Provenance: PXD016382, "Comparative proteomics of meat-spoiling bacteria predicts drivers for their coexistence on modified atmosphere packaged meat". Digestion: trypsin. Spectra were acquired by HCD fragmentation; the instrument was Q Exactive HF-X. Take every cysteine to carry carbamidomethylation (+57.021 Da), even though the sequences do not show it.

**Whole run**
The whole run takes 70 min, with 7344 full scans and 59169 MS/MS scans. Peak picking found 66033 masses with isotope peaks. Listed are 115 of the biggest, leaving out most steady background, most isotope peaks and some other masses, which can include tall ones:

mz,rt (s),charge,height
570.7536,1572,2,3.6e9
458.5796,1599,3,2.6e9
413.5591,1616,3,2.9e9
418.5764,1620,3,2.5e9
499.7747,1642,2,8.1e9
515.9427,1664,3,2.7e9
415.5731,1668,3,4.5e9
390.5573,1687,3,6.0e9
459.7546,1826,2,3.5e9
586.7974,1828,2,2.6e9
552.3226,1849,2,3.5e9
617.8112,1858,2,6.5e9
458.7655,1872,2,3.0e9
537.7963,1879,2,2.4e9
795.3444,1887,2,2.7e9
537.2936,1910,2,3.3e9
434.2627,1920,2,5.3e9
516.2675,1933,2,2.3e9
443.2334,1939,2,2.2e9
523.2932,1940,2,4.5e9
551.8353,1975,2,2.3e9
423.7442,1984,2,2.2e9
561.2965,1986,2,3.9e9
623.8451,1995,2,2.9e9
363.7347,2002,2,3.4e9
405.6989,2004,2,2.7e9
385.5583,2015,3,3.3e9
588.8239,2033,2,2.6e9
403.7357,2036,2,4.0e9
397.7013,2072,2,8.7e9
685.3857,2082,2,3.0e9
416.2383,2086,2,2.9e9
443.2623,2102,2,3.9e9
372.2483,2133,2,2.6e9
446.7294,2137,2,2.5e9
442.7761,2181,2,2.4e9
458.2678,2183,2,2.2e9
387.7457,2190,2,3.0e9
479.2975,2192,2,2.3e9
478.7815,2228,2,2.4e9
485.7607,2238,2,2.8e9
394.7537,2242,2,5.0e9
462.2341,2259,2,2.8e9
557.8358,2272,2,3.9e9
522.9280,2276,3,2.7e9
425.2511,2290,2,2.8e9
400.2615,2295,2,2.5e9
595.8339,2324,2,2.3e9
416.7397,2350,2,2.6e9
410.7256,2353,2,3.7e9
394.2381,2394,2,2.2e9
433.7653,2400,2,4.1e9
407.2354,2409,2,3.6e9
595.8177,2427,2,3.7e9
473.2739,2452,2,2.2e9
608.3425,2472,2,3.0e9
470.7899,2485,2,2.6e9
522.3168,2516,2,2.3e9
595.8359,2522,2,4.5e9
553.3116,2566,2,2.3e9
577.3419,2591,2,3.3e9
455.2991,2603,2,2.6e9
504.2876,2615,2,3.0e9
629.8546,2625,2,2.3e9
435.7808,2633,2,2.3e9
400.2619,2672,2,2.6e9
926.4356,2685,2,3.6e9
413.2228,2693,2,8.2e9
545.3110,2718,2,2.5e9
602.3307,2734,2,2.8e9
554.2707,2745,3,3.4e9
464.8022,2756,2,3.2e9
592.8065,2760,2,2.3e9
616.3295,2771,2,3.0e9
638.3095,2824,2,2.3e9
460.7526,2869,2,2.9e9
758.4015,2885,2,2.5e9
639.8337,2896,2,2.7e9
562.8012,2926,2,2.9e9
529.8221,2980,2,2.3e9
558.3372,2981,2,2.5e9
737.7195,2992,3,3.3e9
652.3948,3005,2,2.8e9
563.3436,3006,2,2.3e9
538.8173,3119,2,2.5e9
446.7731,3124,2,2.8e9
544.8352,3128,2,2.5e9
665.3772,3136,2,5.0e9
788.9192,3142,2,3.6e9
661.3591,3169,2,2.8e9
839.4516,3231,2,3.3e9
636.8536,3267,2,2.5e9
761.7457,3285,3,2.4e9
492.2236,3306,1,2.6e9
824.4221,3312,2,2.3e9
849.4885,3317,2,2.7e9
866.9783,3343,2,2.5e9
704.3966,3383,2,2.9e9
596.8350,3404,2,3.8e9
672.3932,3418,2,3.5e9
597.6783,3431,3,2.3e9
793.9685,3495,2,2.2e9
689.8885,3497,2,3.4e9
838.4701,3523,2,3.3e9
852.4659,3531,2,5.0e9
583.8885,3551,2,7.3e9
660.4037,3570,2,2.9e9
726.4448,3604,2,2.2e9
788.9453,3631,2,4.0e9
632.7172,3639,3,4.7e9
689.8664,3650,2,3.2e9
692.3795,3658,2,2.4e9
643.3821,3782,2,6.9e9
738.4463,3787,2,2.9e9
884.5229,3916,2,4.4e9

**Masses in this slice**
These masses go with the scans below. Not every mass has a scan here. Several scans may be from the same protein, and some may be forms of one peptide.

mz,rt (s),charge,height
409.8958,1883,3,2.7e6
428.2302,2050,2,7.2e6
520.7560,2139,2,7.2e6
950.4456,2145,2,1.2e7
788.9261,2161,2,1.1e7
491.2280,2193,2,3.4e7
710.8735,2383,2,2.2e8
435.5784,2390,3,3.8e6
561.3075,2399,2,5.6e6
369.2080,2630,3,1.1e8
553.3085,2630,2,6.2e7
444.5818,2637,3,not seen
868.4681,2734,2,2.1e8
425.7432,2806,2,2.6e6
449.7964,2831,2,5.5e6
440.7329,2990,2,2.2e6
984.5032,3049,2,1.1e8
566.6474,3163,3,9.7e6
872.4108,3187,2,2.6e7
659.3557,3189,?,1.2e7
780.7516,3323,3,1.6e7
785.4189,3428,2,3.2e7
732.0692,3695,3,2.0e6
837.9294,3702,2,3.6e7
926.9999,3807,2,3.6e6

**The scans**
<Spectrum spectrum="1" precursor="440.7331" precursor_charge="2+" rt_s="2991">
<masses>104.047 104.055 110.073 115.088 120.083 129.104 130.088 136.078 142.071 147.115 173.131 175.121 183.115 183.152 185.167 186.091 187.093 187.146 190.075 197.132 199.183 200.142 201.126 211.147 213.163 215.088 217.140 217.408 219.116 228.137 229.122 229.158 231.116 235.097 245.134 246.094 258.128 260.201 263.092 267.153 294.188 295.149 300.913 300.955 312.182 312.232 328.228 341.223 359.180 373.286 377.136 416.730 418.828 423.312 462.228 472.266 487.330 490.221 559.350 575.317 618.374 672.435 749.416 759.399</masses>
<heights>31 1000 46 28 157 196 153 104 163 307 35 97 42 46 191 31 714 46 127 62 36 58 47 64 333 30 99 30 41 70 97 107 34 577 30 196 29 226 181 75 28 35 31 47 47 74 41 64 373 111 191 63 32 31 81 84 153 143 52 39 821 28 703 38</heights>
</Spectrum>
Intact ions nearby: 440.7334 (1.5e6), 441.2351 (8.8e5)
Likeliest peptide: MMMNLLK
Posterior probability: 0.99
Protein: Ribonuclease J (rnjB, A0A1D2KR52)
Marked peaks:
104.055  Imm-M
129.104  y_1-H2O
130.088  y_1-NH3
147.115  y_1
200.142  int NL-CO
228.137  int NL
235.097  a_2
246.094  int MN
260.201  y_2
263.092  b_2
341.223  int NLL
359.180  int MNL
373.286  y_3
377.136  int MMN
472.266  int MNLL
487.330  y_4
490.221  int MMNL
618.374  y_5
749.416  y_6

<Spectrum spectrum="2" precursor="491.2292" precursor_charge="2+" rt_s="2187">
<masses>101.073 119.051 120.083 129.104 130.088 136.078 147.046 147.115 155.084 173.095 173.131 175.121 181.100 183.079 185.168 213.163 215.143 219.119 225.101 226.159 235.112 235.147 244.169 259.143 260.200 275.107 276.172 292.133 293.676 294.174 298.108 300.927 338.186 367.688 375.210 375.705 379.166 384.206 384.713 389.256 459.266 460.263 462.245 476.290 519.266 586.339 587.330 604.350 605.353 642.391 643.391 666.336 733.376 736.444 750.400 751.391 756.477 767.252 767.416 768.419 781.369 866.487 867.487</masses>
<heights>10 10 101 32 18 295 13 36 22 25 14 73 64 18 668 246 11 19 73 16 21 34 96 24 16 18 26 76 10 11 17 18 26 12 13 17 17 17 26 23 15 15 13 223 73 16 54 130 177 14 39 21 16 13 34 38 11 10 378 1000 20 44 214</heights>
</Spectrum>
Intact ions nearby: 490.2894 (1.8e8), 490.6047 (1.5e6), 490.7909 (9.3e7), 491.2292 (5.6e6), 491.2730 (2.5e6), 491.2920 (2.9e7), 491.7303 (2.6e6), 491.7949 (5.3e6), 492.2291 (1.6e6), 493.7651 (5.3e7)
Likeliest peptide: EADFGSMPK
Posterior probability: 0.90
Protein: Peptidase M16 (CNY62_03405, A0A1D2KBB4)
Marked peaks:
120.083  Imm-F
129.104  y_1-H2O
130.088  y_1-NH3
147.115  y_1
173.095  a_2
183.079  b_2-H2O
226.159  y_2-H2O
244.169  y_2
298.108  b_3-H2O
375.210  y_3
462.245  y_4
519.266  y_5
666.336  y_6
781.369  y_7

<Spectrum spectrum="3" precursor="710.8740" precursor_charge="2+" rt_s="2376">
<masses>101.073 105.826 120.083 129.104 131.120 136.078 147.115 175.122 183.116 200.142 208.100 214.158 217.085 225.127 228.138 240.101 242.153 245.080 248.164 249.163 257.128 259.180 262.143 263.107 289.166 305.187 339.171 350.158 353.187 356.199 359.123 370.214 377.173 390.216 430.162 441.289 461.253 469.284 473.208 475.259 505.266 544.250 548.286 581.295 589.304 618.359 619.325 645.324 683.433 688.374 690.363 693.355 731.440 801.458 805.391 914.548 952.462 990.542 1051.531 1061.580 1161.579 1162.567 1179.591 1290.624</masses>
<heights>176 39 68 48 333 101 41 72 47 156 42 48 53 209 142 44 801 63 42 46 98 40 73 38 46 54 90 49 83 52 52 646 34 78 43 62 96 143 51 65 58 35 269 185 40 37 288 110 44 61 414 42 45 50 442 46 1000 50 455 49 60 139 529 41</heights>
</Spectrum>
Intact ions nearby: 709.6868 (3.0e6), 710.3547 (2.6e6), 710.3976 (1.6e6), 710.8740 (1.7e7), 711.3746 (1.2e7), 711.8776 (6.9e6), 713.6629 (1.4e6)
Likeliest peptide: LQQVFDAASATNR
Posterior probability: 0.99
Protein: Ribonuclease J (rnjB, A0A1D2KR52)
Marked peaks:
101.073  Imm-Q
120.083  Imm-F
175.122  y_1
200.142  int QV-CO
214.158  a_2
225.127  b_2-NH3
228.138  int QV
242.153  b_2
257.128  int QQ
263.107  int FD
289.166  y_2
353.187  b_3-NH3
356.199  int QQV
370.214  b_3
390.216  y_3
441.289  a_4
461.253  y_4
469.284  b_4
548.286  y_5
581.295  y_11-H2O²⁺
619.325  y_6
645.324  y_12-H2O²⁺
690.363  y_7
805.391  y_8
952.462  y_9
1051.531  y_10
1161.579  y_11-H2O
1162.567  y_11-NH3
1179.591  y_11
1290.624  y_12-NH3

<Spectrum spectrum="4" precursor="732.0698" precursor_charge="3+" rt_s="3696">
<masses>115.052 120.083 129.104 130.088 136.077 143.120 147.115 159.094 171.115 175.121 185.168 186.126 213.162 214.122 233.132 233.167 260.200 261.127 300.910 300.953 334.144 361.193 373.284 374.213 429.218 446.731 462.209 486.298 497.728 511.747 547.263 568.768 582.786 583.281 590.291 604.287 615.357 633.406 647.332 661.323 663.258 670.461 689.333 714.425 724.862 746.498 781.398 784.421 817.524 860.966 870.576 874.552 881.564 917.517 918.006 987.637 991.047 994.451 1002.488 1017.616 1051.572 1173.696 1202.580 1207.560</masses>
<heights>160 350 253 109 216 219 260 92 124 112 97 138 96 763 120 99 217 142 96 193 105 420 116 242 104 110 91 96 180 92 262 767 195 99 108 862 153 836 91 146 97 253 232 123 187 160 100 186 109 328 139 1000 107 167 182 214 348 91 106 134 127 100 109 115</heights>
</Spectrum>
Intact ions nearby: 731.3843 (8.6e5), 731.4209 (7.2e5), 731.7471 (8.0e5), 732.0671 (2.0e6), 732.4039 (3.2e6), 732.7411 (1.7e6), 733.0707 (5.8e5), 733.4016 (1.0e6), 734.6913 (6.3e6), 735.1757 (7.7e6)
Likeliest peptide: (carb)-AVFLSHGHEDAIGALPYLLK
Posterior probability: 0.85
Runners-up: something unlisted (0.15)
Protein: Ribonuclease J (rnjB, A0A1D2KR52)
Marked peaks:
115.052  b_1
120.083  Imm-F
129.104  y_1-H2O
130.088  y_1-NH3
136.077  Imm-Y
143.120  int IG-CO
147.115  y_1
171.115  int IG
186.126  a_2
214.122  b_2
233.132  int PY-CO
260.200  y_2
261.127  int PY
361.193  b_3
373.284  y_3
374.213  int LPY
446.731  b_8²⁺
568.768  b_10²⁺
604.287  b_11²⁺
633.406  y_5
689.333  b_13²⁺
724.862  b_14²⁺
746.498  y_6
781.398  b_15²⁺
817.524  y_7
860.966  y_16²⁺
874.552  y_8
917.517  y_17²⁺
987.637  y_9
991.047  y_18²⁺
1173.696  y_11
1207.560  b_11

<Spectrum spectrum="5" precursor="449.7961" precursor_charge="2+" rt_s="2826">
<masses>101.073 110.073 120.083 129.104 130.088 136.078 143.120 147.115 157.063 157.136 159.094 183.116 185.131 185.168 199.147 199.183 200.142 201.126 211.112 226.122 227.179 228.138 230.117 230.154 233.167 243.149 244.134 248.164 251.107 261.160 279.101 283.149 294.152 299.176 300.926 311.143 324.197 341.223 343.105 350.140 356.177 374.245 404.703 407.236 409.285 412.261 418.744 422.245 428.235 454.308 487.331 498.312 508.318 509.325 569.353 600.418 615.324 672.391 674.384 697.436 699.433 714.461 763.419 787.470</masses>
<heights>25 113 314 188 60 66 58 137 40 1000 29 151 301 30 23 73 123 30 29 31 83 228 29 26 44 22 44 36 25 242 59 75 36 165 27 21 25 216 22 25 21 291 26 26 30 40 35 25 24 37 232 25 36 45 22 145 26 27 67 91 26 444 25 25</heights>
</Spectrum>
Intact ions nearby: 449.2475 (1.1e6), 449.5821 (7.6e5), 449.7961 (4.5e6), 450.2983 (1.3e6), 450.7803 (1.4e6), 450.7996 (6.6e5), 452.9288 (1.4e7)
Likeliest peptide: ALNLILNK
Posterior probability: 0.99
Protein: o-succinylbenzoate synthase (menC, A0A291BYF5)
Marked peaks:
129.104  y_1-H2O
130.088  y_1-NH3
147.115  y_1
157.136  a_2
185.131  b_2
199.183  int LI-CO
200.142  int LN-CO
227.179  int LI
228.138  int LN
243.149  y_2-H2O
244.134  y_2-NH3
261.160  y_2
299.176  b_3
341.223  int LNL
374.245  y_3
412.261  b_4
454.308  int LNLI
487.331  y_4
508.318  b_5-NH3
600.418  y_5
697.436  y_6-NH3
714.461  y_6

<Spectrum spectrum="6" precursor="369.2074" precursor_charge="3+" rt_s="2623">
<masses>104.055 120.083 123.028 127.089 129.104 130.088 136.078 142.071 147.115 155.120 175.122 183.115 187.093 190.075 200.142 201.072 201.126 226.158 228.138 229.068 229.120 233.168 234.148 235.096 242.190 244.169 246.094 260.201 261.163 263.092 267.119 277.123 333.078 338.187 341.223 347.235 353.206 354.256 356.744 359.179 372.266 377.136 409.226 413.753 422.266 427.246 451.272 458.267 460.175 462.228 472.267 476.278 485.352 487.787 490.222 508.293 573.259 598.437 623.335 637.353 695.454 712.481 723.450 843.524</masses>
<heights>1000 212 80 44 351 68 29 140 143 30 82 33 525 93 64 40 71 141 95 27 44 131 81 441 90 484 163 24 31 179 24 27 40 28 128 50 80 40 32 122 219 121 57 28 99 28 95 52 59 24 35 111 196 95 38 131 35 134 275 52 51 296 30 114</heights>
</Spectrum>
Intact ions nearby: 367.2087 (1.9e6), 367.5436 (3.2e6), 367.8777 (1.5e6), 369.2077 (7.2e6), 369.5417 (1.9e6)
Against scan 1, this peptide measures about 225.15 Da heavier. Recurring here: scan 1's b_2 and y_1. Moved by the same mass: that scan's y_2 to 485.352 (y_4 here), y_3 to 598.437 (y_5 here), y_4 to 712.481 (y_6 here), y_5 to 843.524 (y_7 here).
Likeliest peptide: MMMNLLKPK
Posterior probability: 0.99
Protein: Ribonuclease J (rnjB, A0A1D2KR52)
Marked peaks:
104.055  Imm-M
129.104  y_1-H2O
130.088  y_1-NH3
147.115  y_1
200.142  int NL-CO
226.158  y_2-H2O
228.138  int NL
235.096  a_2
242.190  int LK
244.169  y_2
246.094  int MN
263.092  b_2
341.223  int NLL
354.256  y_3-H2O
356.744  y_6²⁺
359.179  int MNL
372.266  y_3
377.136  int MMN
413.753  y_7-NH3²⁺
422.266  y_7²⁺
472.267  int MNLL
485.352  y_4
487.787  y_8²⁺
490.222  int MMNL
598.437  y_5
695.454  y_6-NH3
712.481  y_6
843.524  y_7

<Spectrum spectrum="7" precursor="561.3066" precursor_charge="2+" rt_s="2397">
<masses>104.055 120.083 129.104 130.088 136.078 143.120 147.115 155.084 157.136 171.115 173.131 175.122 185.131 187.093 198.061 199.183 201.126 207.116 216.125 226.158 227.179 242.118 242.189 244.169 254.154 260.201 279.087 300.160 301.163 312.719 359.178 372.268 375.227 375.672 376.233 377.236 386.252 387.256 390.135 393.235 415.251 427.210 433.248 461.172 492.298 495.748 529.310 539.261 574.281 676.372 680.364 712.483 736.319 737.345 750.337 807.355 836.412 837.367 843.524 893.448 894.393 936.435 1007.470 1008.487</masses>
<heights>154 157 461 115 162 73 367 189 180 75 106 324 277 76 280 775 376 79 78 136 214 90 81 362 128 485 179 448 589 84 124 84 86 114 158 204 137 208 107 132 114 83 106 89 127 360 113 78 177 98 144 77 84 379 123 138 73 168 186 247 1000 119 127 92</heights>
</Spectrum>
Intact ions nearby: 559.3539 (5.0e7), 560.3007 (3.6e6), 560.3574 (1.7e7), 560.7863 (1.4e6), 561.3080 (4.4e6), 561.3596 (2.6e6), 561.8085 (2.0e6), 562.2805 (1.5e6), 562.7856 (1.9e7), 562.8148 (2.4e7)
Against scan 6, this peptide measures about 16.00 Da heavier. Recurring here: that scan's y_1, y_2, y_3, y_6 and y_7. Shifted by that mass: that scan's b_2 to 279.087.
Likeliest peptide: M(ox)MMNLLKPK
Posterior probability: 0.65
Runners-up: MM(ox)MNLLKPK (0.25)
Protein: Ribonuclease J (rnjB, A0A1D2KR52)
Marked peaks (best match):
104.055  Imm-M
129.104  y_1-H2O
130.088  y_1-NH3
147.115  y_1
226.158  y_2-H2O
244.169  y_2
279.087  b_2
372.268  y_3
529.310  precursor-CH4SO²⁺
712.483  y_6
843.524  y_7

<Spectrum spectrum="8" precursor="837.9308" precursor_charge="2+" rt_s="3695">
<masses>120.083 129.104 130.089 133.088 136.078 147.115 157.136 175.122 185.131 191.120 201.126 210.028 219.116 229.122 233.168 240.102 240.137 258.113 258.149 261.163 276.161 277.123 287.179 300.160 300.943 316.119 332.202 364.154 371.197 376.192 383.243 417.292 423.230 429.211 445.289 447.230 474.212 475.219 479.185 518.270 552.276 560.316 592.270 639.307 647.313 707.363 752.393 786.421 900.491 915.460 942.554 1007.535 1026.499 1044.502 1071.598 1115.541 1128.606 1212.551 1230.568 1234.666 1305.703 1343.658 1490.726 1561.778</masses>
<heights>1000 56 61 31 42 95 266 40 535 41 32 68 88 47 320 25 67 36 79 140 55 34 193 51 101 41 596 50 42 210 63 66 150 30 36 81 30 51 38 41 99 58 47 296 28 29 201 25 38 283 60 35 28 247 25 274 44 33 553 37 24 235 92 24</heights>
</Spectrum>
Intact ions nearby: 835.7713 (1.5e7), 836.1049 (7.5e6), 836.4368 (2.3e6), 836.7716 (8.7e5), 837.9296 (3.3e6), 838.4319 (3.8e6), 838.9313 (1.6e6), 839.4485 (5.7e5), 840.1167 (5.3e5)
Likeliest peptide: LAFLDAEYLSEFEK
Posterior probability: 0.99
Protein: Peptidase M16 (CNY62_03405, A0A1D2KBB4)
Marked peaks:
120.083  Imm-F
129.104  y_1-H2O
130.089  y_1-NH3
136.078  Imm-Y
147.115  y_1
157.136  a_2
185.131  b_2
191.120  int AF-CO
201.126  int LS
219.116  int AF
229.122  int LD
233.168  int FL-CO
258.149  y_2-H2O
261.163  int FL
276.161  y_2
277.123  int EF
300.160  int LDA
316.119  int DAE
332.202  b_3
364.154  int AEY
376.192  int FLD
417.292  a_4
423.230  y_3
445.289  b_4
447.230  int AFLD
479.185  int DAEY
552.276  y_4
560.316  b_5
639.307  y_5
752.393  y_6
915.460  y_7
1026.499  y_8-H2O
1044.502  y_8
1115.541  y_9
1212.551  y_10-H2O
1230.568  y_10
1343.658  y_11
1490.726  y_12
1561.778  y_13

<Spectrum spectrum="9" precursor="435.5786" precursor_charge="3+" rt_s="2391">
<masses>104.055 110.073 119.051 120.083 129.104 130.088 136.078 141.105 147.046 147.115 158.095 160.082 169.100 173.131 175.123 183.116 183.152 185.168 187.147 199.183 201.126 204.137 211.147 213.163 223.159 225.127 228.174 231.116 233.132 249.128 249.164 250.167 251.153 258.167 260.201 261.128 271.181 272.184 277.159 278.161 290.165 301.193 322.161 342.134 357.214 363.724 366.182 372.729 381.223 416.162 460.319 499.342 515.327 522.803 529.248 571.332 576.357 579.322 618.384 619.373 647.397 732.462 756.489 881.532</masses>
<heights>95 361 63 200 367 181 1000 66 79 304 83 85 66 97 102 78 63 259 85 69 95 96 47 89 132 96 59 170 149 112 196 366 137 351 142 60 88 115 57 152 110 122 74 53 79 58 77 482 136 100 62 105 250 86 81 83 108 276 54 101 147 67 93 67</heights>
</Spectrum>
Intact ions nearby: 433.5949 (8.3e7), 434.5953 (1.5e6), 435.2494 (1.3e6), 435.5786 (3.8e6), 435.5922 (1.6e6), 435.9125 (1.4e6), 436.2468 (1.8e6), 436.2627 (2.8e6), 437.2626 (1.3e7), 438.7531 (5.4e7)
Likeliest peptide: YPYNGHITVLK
Posterior probability: 0.99
Protein: Peptidase M16 (CNY62_03405, A0A1D2KBB4)
Marked peaks:
110.073  Imm-H
129.104  y_1-H2O
130.088  y_1-NH3
136.078  Imm-Y
147.115  y_1
233.132  a_2
260.201  y_2
261.128  b_2
381.223  y_10³⁺
460.319  y_4
522.803  y_9²⁺
571.332  y_10²⁺
881.532  y_8

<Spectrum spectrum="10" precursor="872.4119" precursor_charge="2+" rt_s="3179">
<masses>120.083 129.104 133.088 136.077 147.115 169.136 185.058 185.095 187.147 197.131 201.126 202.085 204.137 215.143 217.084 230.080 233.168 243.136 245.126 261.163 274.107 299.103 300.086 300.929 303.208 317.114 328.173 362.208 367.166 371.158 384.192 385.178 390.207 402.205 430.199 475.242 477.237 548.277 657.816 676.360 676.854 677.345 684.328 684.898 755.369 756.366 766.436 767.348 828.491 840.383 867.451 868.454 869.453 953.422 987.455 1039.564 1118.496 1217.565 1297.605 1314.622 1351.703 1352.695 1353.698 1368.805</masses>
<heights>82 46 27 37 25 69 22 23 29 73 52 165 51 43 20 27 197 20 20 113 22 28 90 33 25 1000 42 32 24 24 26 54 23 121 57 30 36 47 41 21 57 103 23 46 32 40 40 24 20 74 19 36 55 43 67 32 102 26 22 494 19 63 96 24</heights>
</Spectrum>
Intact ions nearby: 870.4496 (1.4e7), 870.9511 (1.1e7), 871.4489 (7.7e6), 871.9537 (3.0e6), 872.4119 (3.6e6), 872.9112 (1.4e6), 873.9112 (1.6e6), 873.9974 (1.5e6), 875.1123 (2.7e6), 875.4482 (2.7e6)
Likeliest peptide: SNDIPVMFYEADTNK
Posterior probability: 0.99
Protein: Peptidase M16 (CNY62_03405, A0A1D2KBB4)
Marked peaks:
120.083  Imm-F
129.104  y_1-H2O
136.077  Imm-Y
147.115  y_1
169.136  int PV-CO
185.058  b_2-NH3
197.131  int PV
202.085  b_2
217.084  int DT
230.080  int ND
261.163  y_2
299.103  b_3-H2O
300.086  b_3-NH3
317.114  b_3
328.173  int PVM
362.208  y_3
402.205  a_4
430.199  b_4
475.242  int PVMF
477.237  y_4
548.277  y_5
657.816  y_11²⁺
840.383  y_7
987.455  y_8
1118.496  y_9
1217.565  y_10
1297.605  y_11-NH3
1314.622  y_11

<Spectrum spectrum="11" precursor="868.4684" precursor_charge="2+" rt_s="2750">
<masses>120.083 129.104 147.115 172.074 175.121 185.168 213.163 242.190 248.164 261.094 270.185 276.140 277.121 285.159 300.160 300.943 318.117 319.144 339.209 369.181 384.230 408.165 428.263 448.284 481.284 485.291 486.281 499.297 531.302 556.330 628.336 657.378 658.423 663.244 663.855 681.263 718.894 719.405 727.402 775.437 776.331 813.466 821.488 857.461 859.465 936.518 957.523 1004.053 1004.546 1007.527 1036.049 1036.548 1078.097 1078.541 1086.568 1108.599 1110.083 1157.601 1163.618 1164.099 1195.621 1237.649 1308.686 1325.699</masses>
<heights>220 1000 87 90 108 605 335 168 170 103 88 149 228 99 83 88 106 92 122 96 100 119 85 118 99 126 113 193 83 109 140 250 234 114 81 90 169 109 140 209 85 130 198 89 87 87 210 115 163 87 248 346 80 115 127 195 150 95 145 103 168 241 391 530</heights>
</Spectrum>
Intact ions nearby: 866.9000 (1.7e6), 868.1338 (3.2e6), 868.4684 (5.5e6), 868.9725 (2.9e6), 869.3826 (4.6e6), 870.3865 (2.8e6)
Likeliest peptide: ADLKAEATDYPLSLTK
Posterior probability: 0.99
Protein: Peptidase M16 (CNY62_03405, A0A1D2KBB4)
Marked peaks:
129.104  y_1-H2O
147.115  y_1
248.164  y_2
300.160  b_3
448.284  y_4
481.284  b_5-H2O
499.297  b_5
628.336  b_6
658.423  y_6
718.894  y_13²⁺
775.437  y_14²⁺
821.488  y_7
859.465  precursor-H2O²⁺
936.518  y_8
1108.599  y_10
1237.649  y_11
1308.686  y_12

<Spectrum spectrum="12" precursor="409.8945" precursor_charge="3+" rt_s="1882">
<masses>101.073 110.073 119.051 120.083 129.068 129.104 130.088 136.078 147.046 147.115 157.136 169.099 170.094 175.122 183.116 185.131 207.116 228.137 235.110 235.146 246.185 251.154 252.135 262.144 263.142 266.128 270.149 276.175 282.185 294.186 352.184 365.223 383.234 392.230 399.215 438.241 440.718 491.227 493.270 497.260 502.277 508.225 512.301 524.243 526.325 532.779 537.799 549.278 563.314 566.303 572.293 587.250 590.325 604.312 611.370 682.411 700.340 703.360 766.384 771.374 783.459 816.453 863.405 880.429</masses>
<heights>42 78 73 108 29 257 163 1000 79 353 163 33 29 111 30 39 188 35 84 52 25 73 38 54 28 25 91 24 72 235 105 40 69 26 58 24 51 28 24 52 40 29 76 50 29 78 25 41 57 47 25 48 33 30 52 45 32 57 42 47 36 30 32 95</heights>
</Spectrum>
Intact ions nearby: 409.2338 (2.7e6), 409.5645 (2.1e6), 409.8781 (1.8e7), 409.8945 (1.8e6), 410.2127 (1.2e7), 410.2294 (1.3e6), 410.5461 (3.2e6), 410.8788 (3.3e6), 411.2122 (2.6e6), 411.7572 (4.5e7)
Likeliest peptide: no peptide assigned

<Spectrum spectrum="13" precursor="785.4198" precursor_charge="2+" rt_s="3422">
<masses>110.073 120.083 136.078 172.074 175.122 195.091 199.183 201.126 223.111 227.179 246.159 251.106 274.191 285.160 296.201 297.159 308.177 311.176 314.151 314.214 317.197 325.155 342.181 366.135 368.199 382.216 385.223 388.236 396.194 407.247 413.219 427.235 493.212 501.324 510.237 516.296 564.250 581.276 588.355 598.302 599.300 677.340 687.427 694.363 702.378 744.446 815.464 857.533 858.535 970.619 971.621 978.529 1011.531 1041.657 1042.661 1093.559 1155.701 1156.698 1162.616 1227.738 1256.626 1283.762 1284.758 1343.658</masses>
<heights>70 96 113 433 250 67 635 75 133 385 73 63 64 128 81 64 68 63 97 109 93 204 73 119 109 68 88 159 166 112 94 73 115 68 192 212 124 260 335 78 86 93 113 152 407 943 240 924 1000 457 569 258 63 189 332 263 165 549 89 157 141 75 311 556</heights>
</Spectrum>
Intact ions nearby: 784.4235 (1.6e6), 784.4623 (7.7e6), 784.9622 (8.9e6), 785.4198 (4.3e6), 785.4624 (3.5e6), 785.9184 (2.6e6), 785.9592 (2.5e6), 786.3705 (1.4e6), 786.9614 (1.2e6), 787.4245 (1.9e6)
Likeliest peptide: ILSYDYLWNQVR
Posterior probability: 0.99
Protein: Peptidase M16 (CNY62_03405, A0A1D2KBB4)
Marked peaks:
136.078  Imm-Y
175.122  y_1
199.183  a_2
227.179  b_2
274.191  y_2
296.201  b_3-H2O
314.214  b_3
366.135  int SYD
385.223  y_3-NH3
516.296  y_4
702.378  y_5
815.464  y_6
978.529  y_7
1093.559  y_8
1256.626  y_9
1343.658  y_10
Probable co-eluting peptide: GNLGANAILGVSIAAAR (2+, m/z 784.46): b_2 172.074, y_2 246.159, b_3 285.160, y_3 317.197, b_4 342.181, y_4 388.236, b_5 413.219, y_5 501.324, y_6 588.355, b_7 598.302, y_7 687.427, y_8 744.446, y_9 857.533, y_10 970.619, y_11 1041.657, y_12 1155.701, y_14 1283.762

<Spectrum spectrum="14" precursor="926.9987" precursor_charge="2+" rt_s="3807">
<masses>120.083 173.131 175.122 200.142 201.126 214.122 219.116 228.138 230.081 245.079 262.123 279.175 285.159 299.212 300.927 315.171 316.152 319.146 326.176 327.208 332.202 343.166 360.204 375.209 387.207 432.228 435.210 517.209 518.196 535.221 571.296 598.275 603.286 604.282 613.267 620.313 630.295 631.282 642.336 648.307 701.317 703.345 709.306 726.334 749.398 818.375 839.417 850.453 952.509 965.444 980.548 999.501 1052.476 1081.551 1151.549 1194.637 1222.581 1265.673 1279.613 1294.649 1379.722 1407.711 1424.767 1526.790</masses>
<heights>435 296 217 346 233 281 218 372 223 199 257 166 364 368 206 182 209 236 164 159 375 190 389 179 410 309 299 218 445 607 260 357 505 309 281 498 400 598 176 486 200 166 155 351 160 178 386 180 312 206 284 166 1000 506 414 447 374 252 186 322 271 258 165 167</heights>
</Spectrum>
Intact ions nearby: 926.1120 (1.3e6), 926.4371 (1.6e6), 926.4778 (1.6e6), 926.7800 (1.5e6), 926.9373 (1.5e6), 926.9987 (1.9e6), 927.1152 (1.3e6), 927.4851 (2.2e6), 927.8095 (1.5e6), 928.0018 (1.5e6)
Likeliest peptide: VGGLFNALEIIQYCQK
Posterior probability: 0.99
Protein: o-succinylbenzoate synthase (menC, A0A291BYF5)
Marked peaks:
120.083  Imm-F
214.122  b_3
228.138  int GGL
299.212  a_4
327.208  b_4
375.209  int LFN
432.228  int GLFN
435.210  y_3
571.296  b_6-NH3
598.275  y_4
642.336  b_7-NH3
709.306  y_5-NH3
726.334  y_5
839.417  y_6
952.509  y_7
1081.551  y_8
1194.637  y_9
1265.673  y_10
1379.722  y_11
1526.790  y_12
Probable co-eluting peptide: SLDEGQAVSFDVEDGQR (2+, m/z 926.43): y_1 175.122, b_2 201.126, b_3 316.152, y_3 360.204, y_5 604.282, b_7 701.317, y_6 703.345, y_7 818.375, y_8 965.444, y_9 1052.476, y_10 1151.549, y_11 1222.581

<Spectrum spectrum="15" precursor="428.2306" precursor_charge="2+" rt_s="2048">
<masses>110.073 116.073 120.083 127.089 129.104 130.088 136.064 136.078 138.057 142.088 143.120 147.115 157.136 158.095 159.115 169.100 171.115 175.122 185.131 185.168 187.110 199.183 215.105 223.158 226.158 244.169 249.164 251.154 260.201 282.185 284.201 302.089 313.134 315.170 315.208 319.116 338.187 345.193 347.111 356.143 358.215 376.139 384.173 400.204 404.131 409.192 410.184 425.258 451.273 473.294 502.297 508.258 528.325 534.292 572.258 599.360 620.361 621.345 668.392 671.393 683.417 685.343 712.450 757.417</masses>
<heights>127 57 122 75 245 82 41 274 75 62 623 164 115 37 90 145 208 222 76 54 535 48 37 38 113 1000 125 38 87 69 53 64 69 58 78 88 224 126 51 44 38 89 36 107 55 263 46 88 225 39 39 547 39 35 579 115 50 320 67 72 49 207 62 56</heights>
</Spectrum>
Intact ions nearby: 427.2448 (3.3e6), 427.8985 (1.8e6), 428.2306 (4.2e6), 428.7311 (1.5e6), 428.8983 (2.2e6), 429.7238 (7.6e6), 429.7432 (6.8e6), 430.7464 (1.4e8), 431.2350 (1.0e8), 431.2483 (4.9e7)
Likeliest peptide: GLIYSM(ox)R
Posterior probability: 0.99
Protein: Peptidase M16 (CNY62_03405, A0A1D2KBB4)
Marked peaks:
136.078  Imm-Y
143.120  a_2
158.095  y_1-NH3
171.115  b_2
175.122  y_1
284.201  b_3
345.193  y_3-CH4SO
409.192  y_3
508.258  y_4-CH4SO
572.258  y_4
621.345  y_5-CH4SO
685.343  y_5

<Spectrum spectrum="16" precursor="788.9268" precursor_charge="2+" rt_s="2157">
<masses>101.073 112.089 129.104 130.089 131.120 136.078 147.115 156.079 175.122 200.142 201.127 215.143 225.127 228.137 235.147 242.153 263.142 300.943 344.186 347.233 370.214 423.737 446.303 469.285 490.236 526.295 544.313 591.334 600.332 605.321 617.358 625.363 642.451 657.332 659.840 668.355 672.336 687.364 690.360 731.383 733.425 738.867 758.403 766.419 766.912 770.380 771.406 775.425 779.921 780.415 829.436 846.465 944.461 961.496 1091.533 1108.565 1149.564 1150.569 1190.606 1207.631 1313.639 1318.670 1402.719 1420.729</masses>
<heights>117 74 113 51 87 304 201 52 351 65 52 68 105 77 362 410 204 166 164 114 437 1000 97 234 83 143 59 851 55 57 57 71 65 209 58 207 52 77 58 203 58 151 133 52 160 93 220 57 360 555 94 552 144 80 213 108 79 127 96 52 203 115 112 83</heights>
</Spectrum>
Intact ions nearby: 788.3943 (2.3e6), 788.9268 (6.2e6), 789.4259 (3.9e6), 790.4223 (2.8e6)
Relative to scan 3, the neutral mass is about 156.11 Da heavier. The peaks in common include that scan's b_2, b_3, b_4 and y_1. Moved by the same mass: scan 3's y_4 to 617.358 (y_5 here), y_6 to 775.425 (y_7 here), y_7 to 846.465 (y_8 here), y_8 to 961.496 (y_9 here), y_9 to 1108.565 (y_10 here).
Likeliest peptide: LQQVFDAASATNRR
Posterior probability: 0.99
Protein: Ribonuclease J (rnjB, A0A1D2KR52)
Marked peaks:
101.073  Imm-Q
112.089  Imm-R-NH3
175.122  y_1
200.142  int QV-CO
225.127  b_2-NH3
228.137  int QV
242.153  b_2
370.214  b_3
423.737  y_8²⁺
469.285  b_4
490.236  int QVFD
600.332  y_5-NH3
617.358  y_5
659.840  y_12-NH3²⁺
668.355  y_12²⁺
687.364  y_6-NH3
731.383  b_6
758.403  y_7-NH3
775.425  y_7
779.921  precursor-H2O²⁺
780.415  precursor-NH3²⁺
829.436  y_8-NH3
846.465  y_8
944.461  y_9-NH3
961.496  y_9
1091.533  y_10-NH3
1108.565  y_10
1190.606  y_11-NH3
1207.631  y_11
1318.670  y_12-NH3
1402.719  b_13

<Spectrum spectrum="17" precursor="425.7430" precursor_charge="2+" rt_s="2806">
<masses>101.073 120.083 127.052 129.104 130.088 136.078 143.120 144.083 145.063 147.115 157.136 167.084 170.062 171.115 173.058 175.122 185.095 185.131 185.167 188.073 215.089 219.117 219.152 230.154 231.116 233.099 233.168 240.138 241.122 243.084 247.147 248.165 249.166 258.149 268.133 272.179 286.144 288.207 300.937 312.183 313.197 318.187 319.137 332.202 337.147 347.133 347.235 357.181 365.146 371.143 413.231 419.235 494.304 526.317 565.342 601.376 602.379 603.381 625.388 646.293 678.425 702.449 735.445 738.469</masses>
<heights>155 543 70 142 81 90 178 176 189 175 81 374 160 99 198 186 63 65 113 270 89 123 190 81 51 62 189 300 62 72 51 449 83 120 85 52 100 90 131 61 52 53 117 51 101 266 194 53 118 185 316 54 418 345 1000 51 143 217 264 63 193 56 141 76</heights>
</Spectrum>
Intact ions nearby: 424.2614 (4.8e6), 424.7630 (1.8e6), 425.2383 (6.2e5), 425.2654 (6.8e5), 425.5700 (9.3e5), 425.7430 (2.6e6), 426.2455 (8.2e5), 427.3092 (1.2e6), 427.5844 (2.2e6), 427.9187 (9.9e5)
Likeliest peptide: N(deam)GLAFVTK
Posterior probability: 0.99
Protein: Peptidase M16 (CNY62_03405, A0A1D2KBB4)
Marked peaks:
120.083  Imm-F
129.104  y_1-H2O
130.088  y_1-NH3
145.063  a_2
147.115  y_1
173.058  b_2
230.154  y_2-H2O
248.165  y_2
258.149  a_3
268.133  b_3-H2O
286.144  b_3
318.187  int AFV
332.202  int LAF
347.235  y_3
357.181  b_4
419.235  int AFVT
494.304  y_4
565.342  y_5
678.425  y_6
735.445  y_7

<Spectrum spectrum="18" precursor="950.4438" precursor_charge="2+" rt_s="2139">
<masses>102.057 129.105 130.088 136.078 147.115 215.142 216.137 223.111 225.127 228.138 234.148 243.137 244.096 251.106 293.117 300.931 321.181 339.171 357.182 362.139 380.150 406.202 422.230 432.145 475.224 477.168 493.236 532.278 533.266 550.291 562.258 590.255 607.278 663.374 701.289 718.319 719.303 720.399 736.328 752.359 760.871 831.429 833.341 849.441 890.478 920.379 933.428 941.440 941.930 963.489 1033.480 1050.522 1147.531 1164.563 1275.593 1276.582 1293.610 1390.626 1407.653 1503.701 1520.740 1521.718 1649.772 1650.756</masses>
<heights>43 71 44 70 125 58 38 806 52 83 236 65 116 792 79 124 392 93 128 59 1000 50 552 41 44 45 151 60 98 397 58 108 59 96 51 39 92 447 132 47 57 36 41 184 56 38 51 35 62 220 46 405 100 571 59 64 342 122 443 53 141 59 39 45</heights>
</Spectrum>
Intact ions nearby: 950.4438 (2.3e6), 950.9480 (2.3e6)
Likeliest peptide: SYELNENSNEGLQTSSK
Posterior probability: 0.99
Protein: Peptidase M16 (CNY62_03405, A0A1D2KBB4)
Marked peaks:
102.057  Imm-E
129.105  y_1-H2O
130.088  y_1-NH3
136.078  Imm-Y
147.115  y_1
215.142  int EL-CO
216.137  y_2-H2O
223.111  a_2
225.127  int EL-H2O
228.138  int LN
234.148  y_2
243.137  int EL
244.096  int NE
251.106  b_2
293.117  int YE
321.181  y_3
339.171  int ELN-H2O
357.182  int ELN
362.139  b_3-H2O
380.150  b_3
406.202  int YEL
422.230  y_4
475.224  b_4-H2O
493.236  b_4
532.278  y_5-H2O
533.266  y_5-NH3
550.291  y_5
590.255  b_5-NH3
607.278  b_5
663.374  y_6
718.319  b_6-H2O
719.303  b_6-NH3
720.399  y_7
736.328  b_6
752.359  y_14-NH3²⁺
760.871  y_14²⁺
831.429  y_8-H2O
833.341  b_7-NH3
849.441  y_8
920.379  b_8-NH3
941.440  precursor-H2O²⁺
941.930  precursor-NH3²⁺
963.489  y_9
1050.522  y_10
1147.531  y_11-NH3
1164.563  y_11
1275.593  y_12-H2O
1276.582  y_12-NH3
1293.610  y_12
1390.626  y_13-NH3
1407.653  y_13
1503.701  y_14-NH3
1520.740  y_14
1649.772  y_15

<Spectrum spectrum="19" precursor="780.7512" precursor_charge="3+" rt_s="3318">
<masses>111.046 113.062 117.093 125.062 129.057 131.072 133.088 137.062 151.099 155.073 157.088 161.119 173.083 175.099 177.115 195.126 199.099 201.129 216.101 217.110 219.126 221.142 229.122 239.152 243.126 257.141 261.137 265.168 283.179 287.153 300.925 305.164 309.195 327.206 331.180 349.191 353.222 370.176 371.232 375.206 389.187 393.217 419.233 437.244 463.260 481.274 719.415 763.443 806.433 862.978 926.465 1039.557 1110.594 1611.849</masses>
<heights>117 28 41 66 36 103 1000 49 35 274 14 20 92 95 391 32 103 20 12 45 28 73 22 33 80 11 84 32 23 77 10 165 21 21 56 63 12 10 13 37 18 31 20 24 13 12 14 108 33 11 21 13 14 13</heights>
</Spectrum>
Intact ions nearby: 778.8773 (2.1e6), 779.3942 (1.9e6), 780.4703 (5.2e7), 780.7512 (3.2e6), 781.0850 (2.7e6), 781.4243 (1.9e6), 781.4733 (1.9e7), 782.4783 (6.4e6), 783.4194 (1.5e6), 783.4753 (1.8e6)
Likeliest peptide: VENTTAIPYQLALGDLHEEVK
Posterior probability: 0.90
Protein: Peptidase M16 (CNY62_03405, A0A1D2KBB4)
Marked peaks:
201.129  a_2
229.122  b_2
806.433  y_14²⁺
862.978  y_15²⁺
926.465  y_8
1039.557  y_9
1110.594  y_10
1611.849  y_14

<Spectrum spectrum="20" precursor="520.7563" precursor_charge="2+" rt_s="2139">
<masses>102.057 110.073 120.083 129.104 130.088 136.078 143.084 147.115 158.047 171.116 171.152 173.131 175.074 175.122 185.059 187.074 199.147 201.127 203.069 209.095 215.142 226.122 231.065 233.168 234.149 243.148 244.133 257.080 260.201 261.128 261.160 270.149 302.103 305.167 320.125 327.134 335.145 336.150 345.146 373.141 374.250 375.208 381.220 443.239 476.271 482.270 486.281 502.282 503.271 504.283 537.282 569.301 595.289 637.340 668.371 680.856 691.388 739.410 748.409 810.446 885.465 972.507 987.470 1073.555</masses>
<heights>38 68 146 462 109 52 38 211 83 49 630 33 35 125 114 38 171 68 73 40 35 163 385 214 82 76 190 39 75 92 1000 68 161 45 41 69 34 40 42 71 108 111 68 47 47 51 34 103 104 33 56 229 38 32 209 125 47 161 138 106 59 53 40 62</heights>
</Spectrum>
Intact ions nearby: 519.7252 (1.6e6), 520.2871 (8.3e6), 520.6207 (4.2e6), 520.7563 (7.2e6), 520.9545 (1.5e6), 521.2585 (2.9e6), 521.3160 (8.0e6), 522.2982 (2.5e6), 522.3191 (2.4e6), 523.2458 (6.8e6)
Likeliest peptide: N(deam)DAAVSTFSK
Posterior probability: 0.98
Protein: Ribonuclease J (rnjB, A0A1D2KR52)
Marked peaks:
120.083  Imm-F
129.104  y_1-H2O
130.088  y_1-NH3
147.115  y_1
203.069  a_2
231.065  b_2
234.149  y_2
302.103  b_3
345.146  a_4
373.141  b_4
381.220  y_3
482.270  y_4
569.301  y_5
668.371  y_6
739.410  y_7
810.446  y_8

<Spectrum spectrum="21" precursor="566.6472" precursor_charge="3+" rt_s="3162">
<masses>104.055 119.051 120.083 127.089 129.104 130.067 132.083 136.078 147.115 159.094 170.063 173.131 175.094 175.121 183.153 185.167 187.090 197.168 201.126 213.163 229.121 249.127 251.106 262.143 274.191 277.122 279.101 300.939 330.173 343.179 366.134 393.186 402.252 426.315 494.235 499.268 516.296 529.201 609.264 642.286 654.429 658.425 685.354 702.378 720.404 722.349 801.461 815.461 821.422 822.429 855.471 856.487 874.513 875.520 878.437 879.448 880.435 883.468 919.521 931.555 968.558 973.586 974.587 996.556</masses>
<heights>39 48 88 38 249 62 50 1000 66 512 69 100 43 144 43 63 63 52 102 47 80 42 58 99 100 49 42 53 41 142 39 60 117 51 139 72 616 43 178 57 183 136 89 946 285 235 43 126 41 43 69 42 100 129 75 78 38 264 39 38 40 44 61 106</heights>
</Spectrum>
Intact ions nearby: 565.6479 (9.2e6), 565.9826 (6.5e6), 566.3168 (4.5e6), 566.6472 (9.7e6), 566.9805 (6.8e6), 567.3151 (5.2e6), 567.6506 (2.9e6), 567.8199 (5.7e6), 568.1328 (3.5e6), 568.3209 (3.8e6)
Relative to scan 13, the neutral mass is about 128.09 Da heavier. Shared peaks include that scan's y_1, y_2, y_4, y_5 and y_6.
Likeliest peptide: KILSYDYLWNQVR
Posterior probability: 0.99
Protein: Peptidase M16 (CNY62_03405, A0A1D2KBB4)
Marked peaks:
136.078  Imm-Y
159.094  Imm-W
173.131  int LS-CO
175.121  y_1
201.126  int LS
251.106  int SY
274.191  y_2
279.101  int YD
343.179  y_5-NH3²⁺
366.134  int SYD
402.252  y_3
499.268  y_4-NH3
516.296  y_4
529.201  int SYDY
685.354  y_5-NH3
702.378  y_5
720.404  b_6
815.461  y_6
855.471  a_7
883.468  b_7
968.558  a_8
996.556  b_8
Probable co-eluting peptide: KVVVLDYGVLDTMDK (3+, m/z 565.65): y_1 147.115, y_2 262.143, y_3 393.186, b_4 426.315, y_4 494.235, y_5 609.264, b_6 654.429, y_6 722.349, y_7 821.422, b_8 874.513, y_8 878.437, b_9 973.586

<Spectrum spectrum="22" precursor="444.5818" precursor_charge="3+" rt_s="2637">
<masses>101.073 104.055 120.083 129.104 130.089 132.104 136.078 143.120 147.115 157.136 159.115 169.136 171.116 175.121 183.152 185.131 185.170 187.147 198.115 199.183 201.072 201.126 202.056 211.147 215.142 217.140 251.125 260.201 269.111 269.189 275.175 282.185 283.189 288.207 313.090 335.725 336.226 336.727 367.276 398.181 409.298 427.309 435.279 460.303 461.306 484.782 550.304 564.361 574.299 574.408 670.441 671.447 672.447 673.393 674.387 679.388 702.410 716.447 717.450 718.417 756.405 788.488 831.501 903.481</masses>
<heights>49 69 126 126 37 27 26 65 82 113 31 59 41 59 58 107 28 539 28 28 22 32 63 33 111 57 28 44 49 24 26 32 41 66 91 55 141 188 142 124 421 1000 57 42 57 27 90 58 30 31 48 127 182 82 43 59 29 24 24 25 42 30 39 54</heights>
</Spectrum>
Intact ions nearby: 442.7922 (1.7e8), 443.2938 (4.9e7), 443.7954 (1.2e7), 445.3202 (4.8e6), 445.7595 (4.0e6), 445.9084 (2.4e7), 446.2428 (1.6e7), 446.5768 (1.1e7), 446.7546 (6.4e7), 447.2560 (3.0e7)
Likeliest peptide: IALMFNTSHVAK
Posterior probability: 0.60
Runners-up: something unlisted (0.40)
Protein: Peptidase M16 (CNY62_03405, A0A1D2KBB4), if the peptide is right
Marked peaks:
104.055  Imm-M
120.083  Imm-F
129.104  y_1-H2O
130.089  y_1-NH3
147.115  y_1
157.136  a_2
159.115  y_3²⁺
185.131  b_2
201.126  y_2-NH3
756.405  y_7
903.481  y_8

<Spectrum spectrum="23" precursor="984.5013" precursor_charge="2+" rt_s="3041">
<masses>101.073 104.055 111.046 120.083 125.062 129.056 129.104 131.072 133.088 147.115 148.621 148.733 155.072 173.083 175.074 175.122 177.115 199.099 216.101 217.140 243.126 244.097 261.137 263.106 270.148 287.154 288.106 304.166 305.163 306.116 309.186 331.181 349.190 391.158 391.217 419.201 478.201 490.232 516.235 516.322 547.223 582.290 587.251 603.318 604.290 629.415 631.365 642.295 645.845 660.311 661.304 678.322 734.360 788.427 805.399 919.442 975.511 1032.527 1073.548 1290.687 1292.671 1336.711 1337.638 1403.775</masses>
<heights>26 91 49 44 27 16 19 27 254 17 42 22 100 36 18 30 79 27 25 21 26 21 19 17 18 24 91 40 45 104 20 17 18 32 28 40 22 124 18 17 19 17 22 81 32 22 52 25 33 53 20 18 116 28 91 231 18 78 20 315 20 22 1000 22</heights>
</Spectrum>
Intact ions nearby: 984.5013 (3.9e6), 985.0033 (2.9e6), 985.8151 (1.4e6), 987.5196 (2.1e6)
Likeliest peptide: FDQSSLPGYQTDLGQIAK
Posterior probability: 0.90
Protein: Ribonuclease J (rnjB, A0A1D2KR52)
Marked peaks:
101.073  Imm-Q
120.083  Imm-F
129.104  y_1-H2O
147.115  y_1
263.106  b_2
478.201  b_4
516.322  y_5
547.223  b_5-H2O
645.845  y_12²⁺
660.311  b_6-H2O
678.322  b_6
1290.687  y_12
1403.775  y_13

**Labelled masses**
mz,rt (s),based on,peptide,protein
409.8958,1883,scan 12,unknown,-
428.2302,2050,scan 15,GLIYSM(ox)R,Peptidase M16 (A0A1D2KBB4)
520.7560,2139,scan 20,N(deam)DAAVSTFSK,rnjB
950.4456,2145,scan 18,SYELNENSNEGLQTSSK,Peptidase M16 (A0A1D2KBB4)
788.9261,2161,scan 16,LQQVFDAASATNRR,rnjB
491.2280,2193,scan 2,EADFGSMPK,Peptidase M16 (A0A1D2KBB4)
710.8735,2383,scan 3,LQQVFDAASATNR,rnjB
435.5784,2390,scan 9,YPYNGHITVLK,Peptidase M16 (A0A1D2KBB4)
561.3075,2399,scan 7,M(ox)MMNLLKPK (site uncertain),rnjB
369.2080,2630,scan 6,MMMNLLKPK,rnjB
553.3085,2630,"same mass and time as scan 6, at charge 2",MMMNLLKPK,rnjB
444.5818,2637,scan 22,IALMFNTSHVAK (uncertain),"Peptidase M16 (A0A1D2KBB4), if the peptide is right"
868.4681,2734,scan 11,ADLKAEATDYPLSLTK,Peptidase M16 (A0A1D2KBB4)
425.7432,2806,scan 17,N(deam)GLAFVTK,Peptidase M16 (A0A1D2KBB4)
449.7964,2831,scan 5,ALNLILNK,menC
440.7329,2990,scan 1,MMMNLLK,rnjB
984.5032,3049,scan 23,FDQSSLPGYQTDLGQIAK,rnjB
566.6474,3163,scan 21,KILSYDYLWNQVR,Peptidase M16 (A0A1D2KBB4)
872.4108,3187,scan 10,SNDIPVMFYEADTNK,Peptidase M16 (A0A1D2KBB4)
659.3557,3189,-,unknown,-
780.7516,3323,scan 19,VENTTAIPYQLALGDLHEEVK,Peptidase M16 (A0A1D2KBB4)
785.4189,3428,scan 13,ILSYDYLWNQVR,Peptidase M16 (A0A1D2KBB4)
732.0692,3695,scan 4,(carb)-AVFLSHGHEDAIGALPYLLK,rnjB
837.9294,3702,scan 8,LAFLDAEYLSEFEK,Peptidase M16 (A0A1D2KBB4)
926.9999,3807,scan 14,VGGLFNALEIIQYCQK,menC

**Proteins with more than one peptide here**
- Scans 1, 3, 4, 6, 7, 16, 20 and 23: 7 peptides of Ribonuclease J (rnjB, A0A1D2KR52). These scans cover residues 69-88, 168-185, 240-253, 354-363 and 378-386 of its 558 residues.
- Scans 2, 8, 9, 10, 11, 13, 15, 17, 18, 19 and 21: 11 peptides of Peptidase M16 (CNY62_03405, A0A1D2KBB4). These scans cover residues 240-274, 398-413, 527-557, 642-649, 778-794 and 809-832 of its 974 residues. Scan 22 may belong here too.
- Scans 5 and 14: 2 peptides of o-succinylbenzoate synthase (menC, A0A291BYF5). These scans cover residues 87-94 and 267-282 of its 368 residues.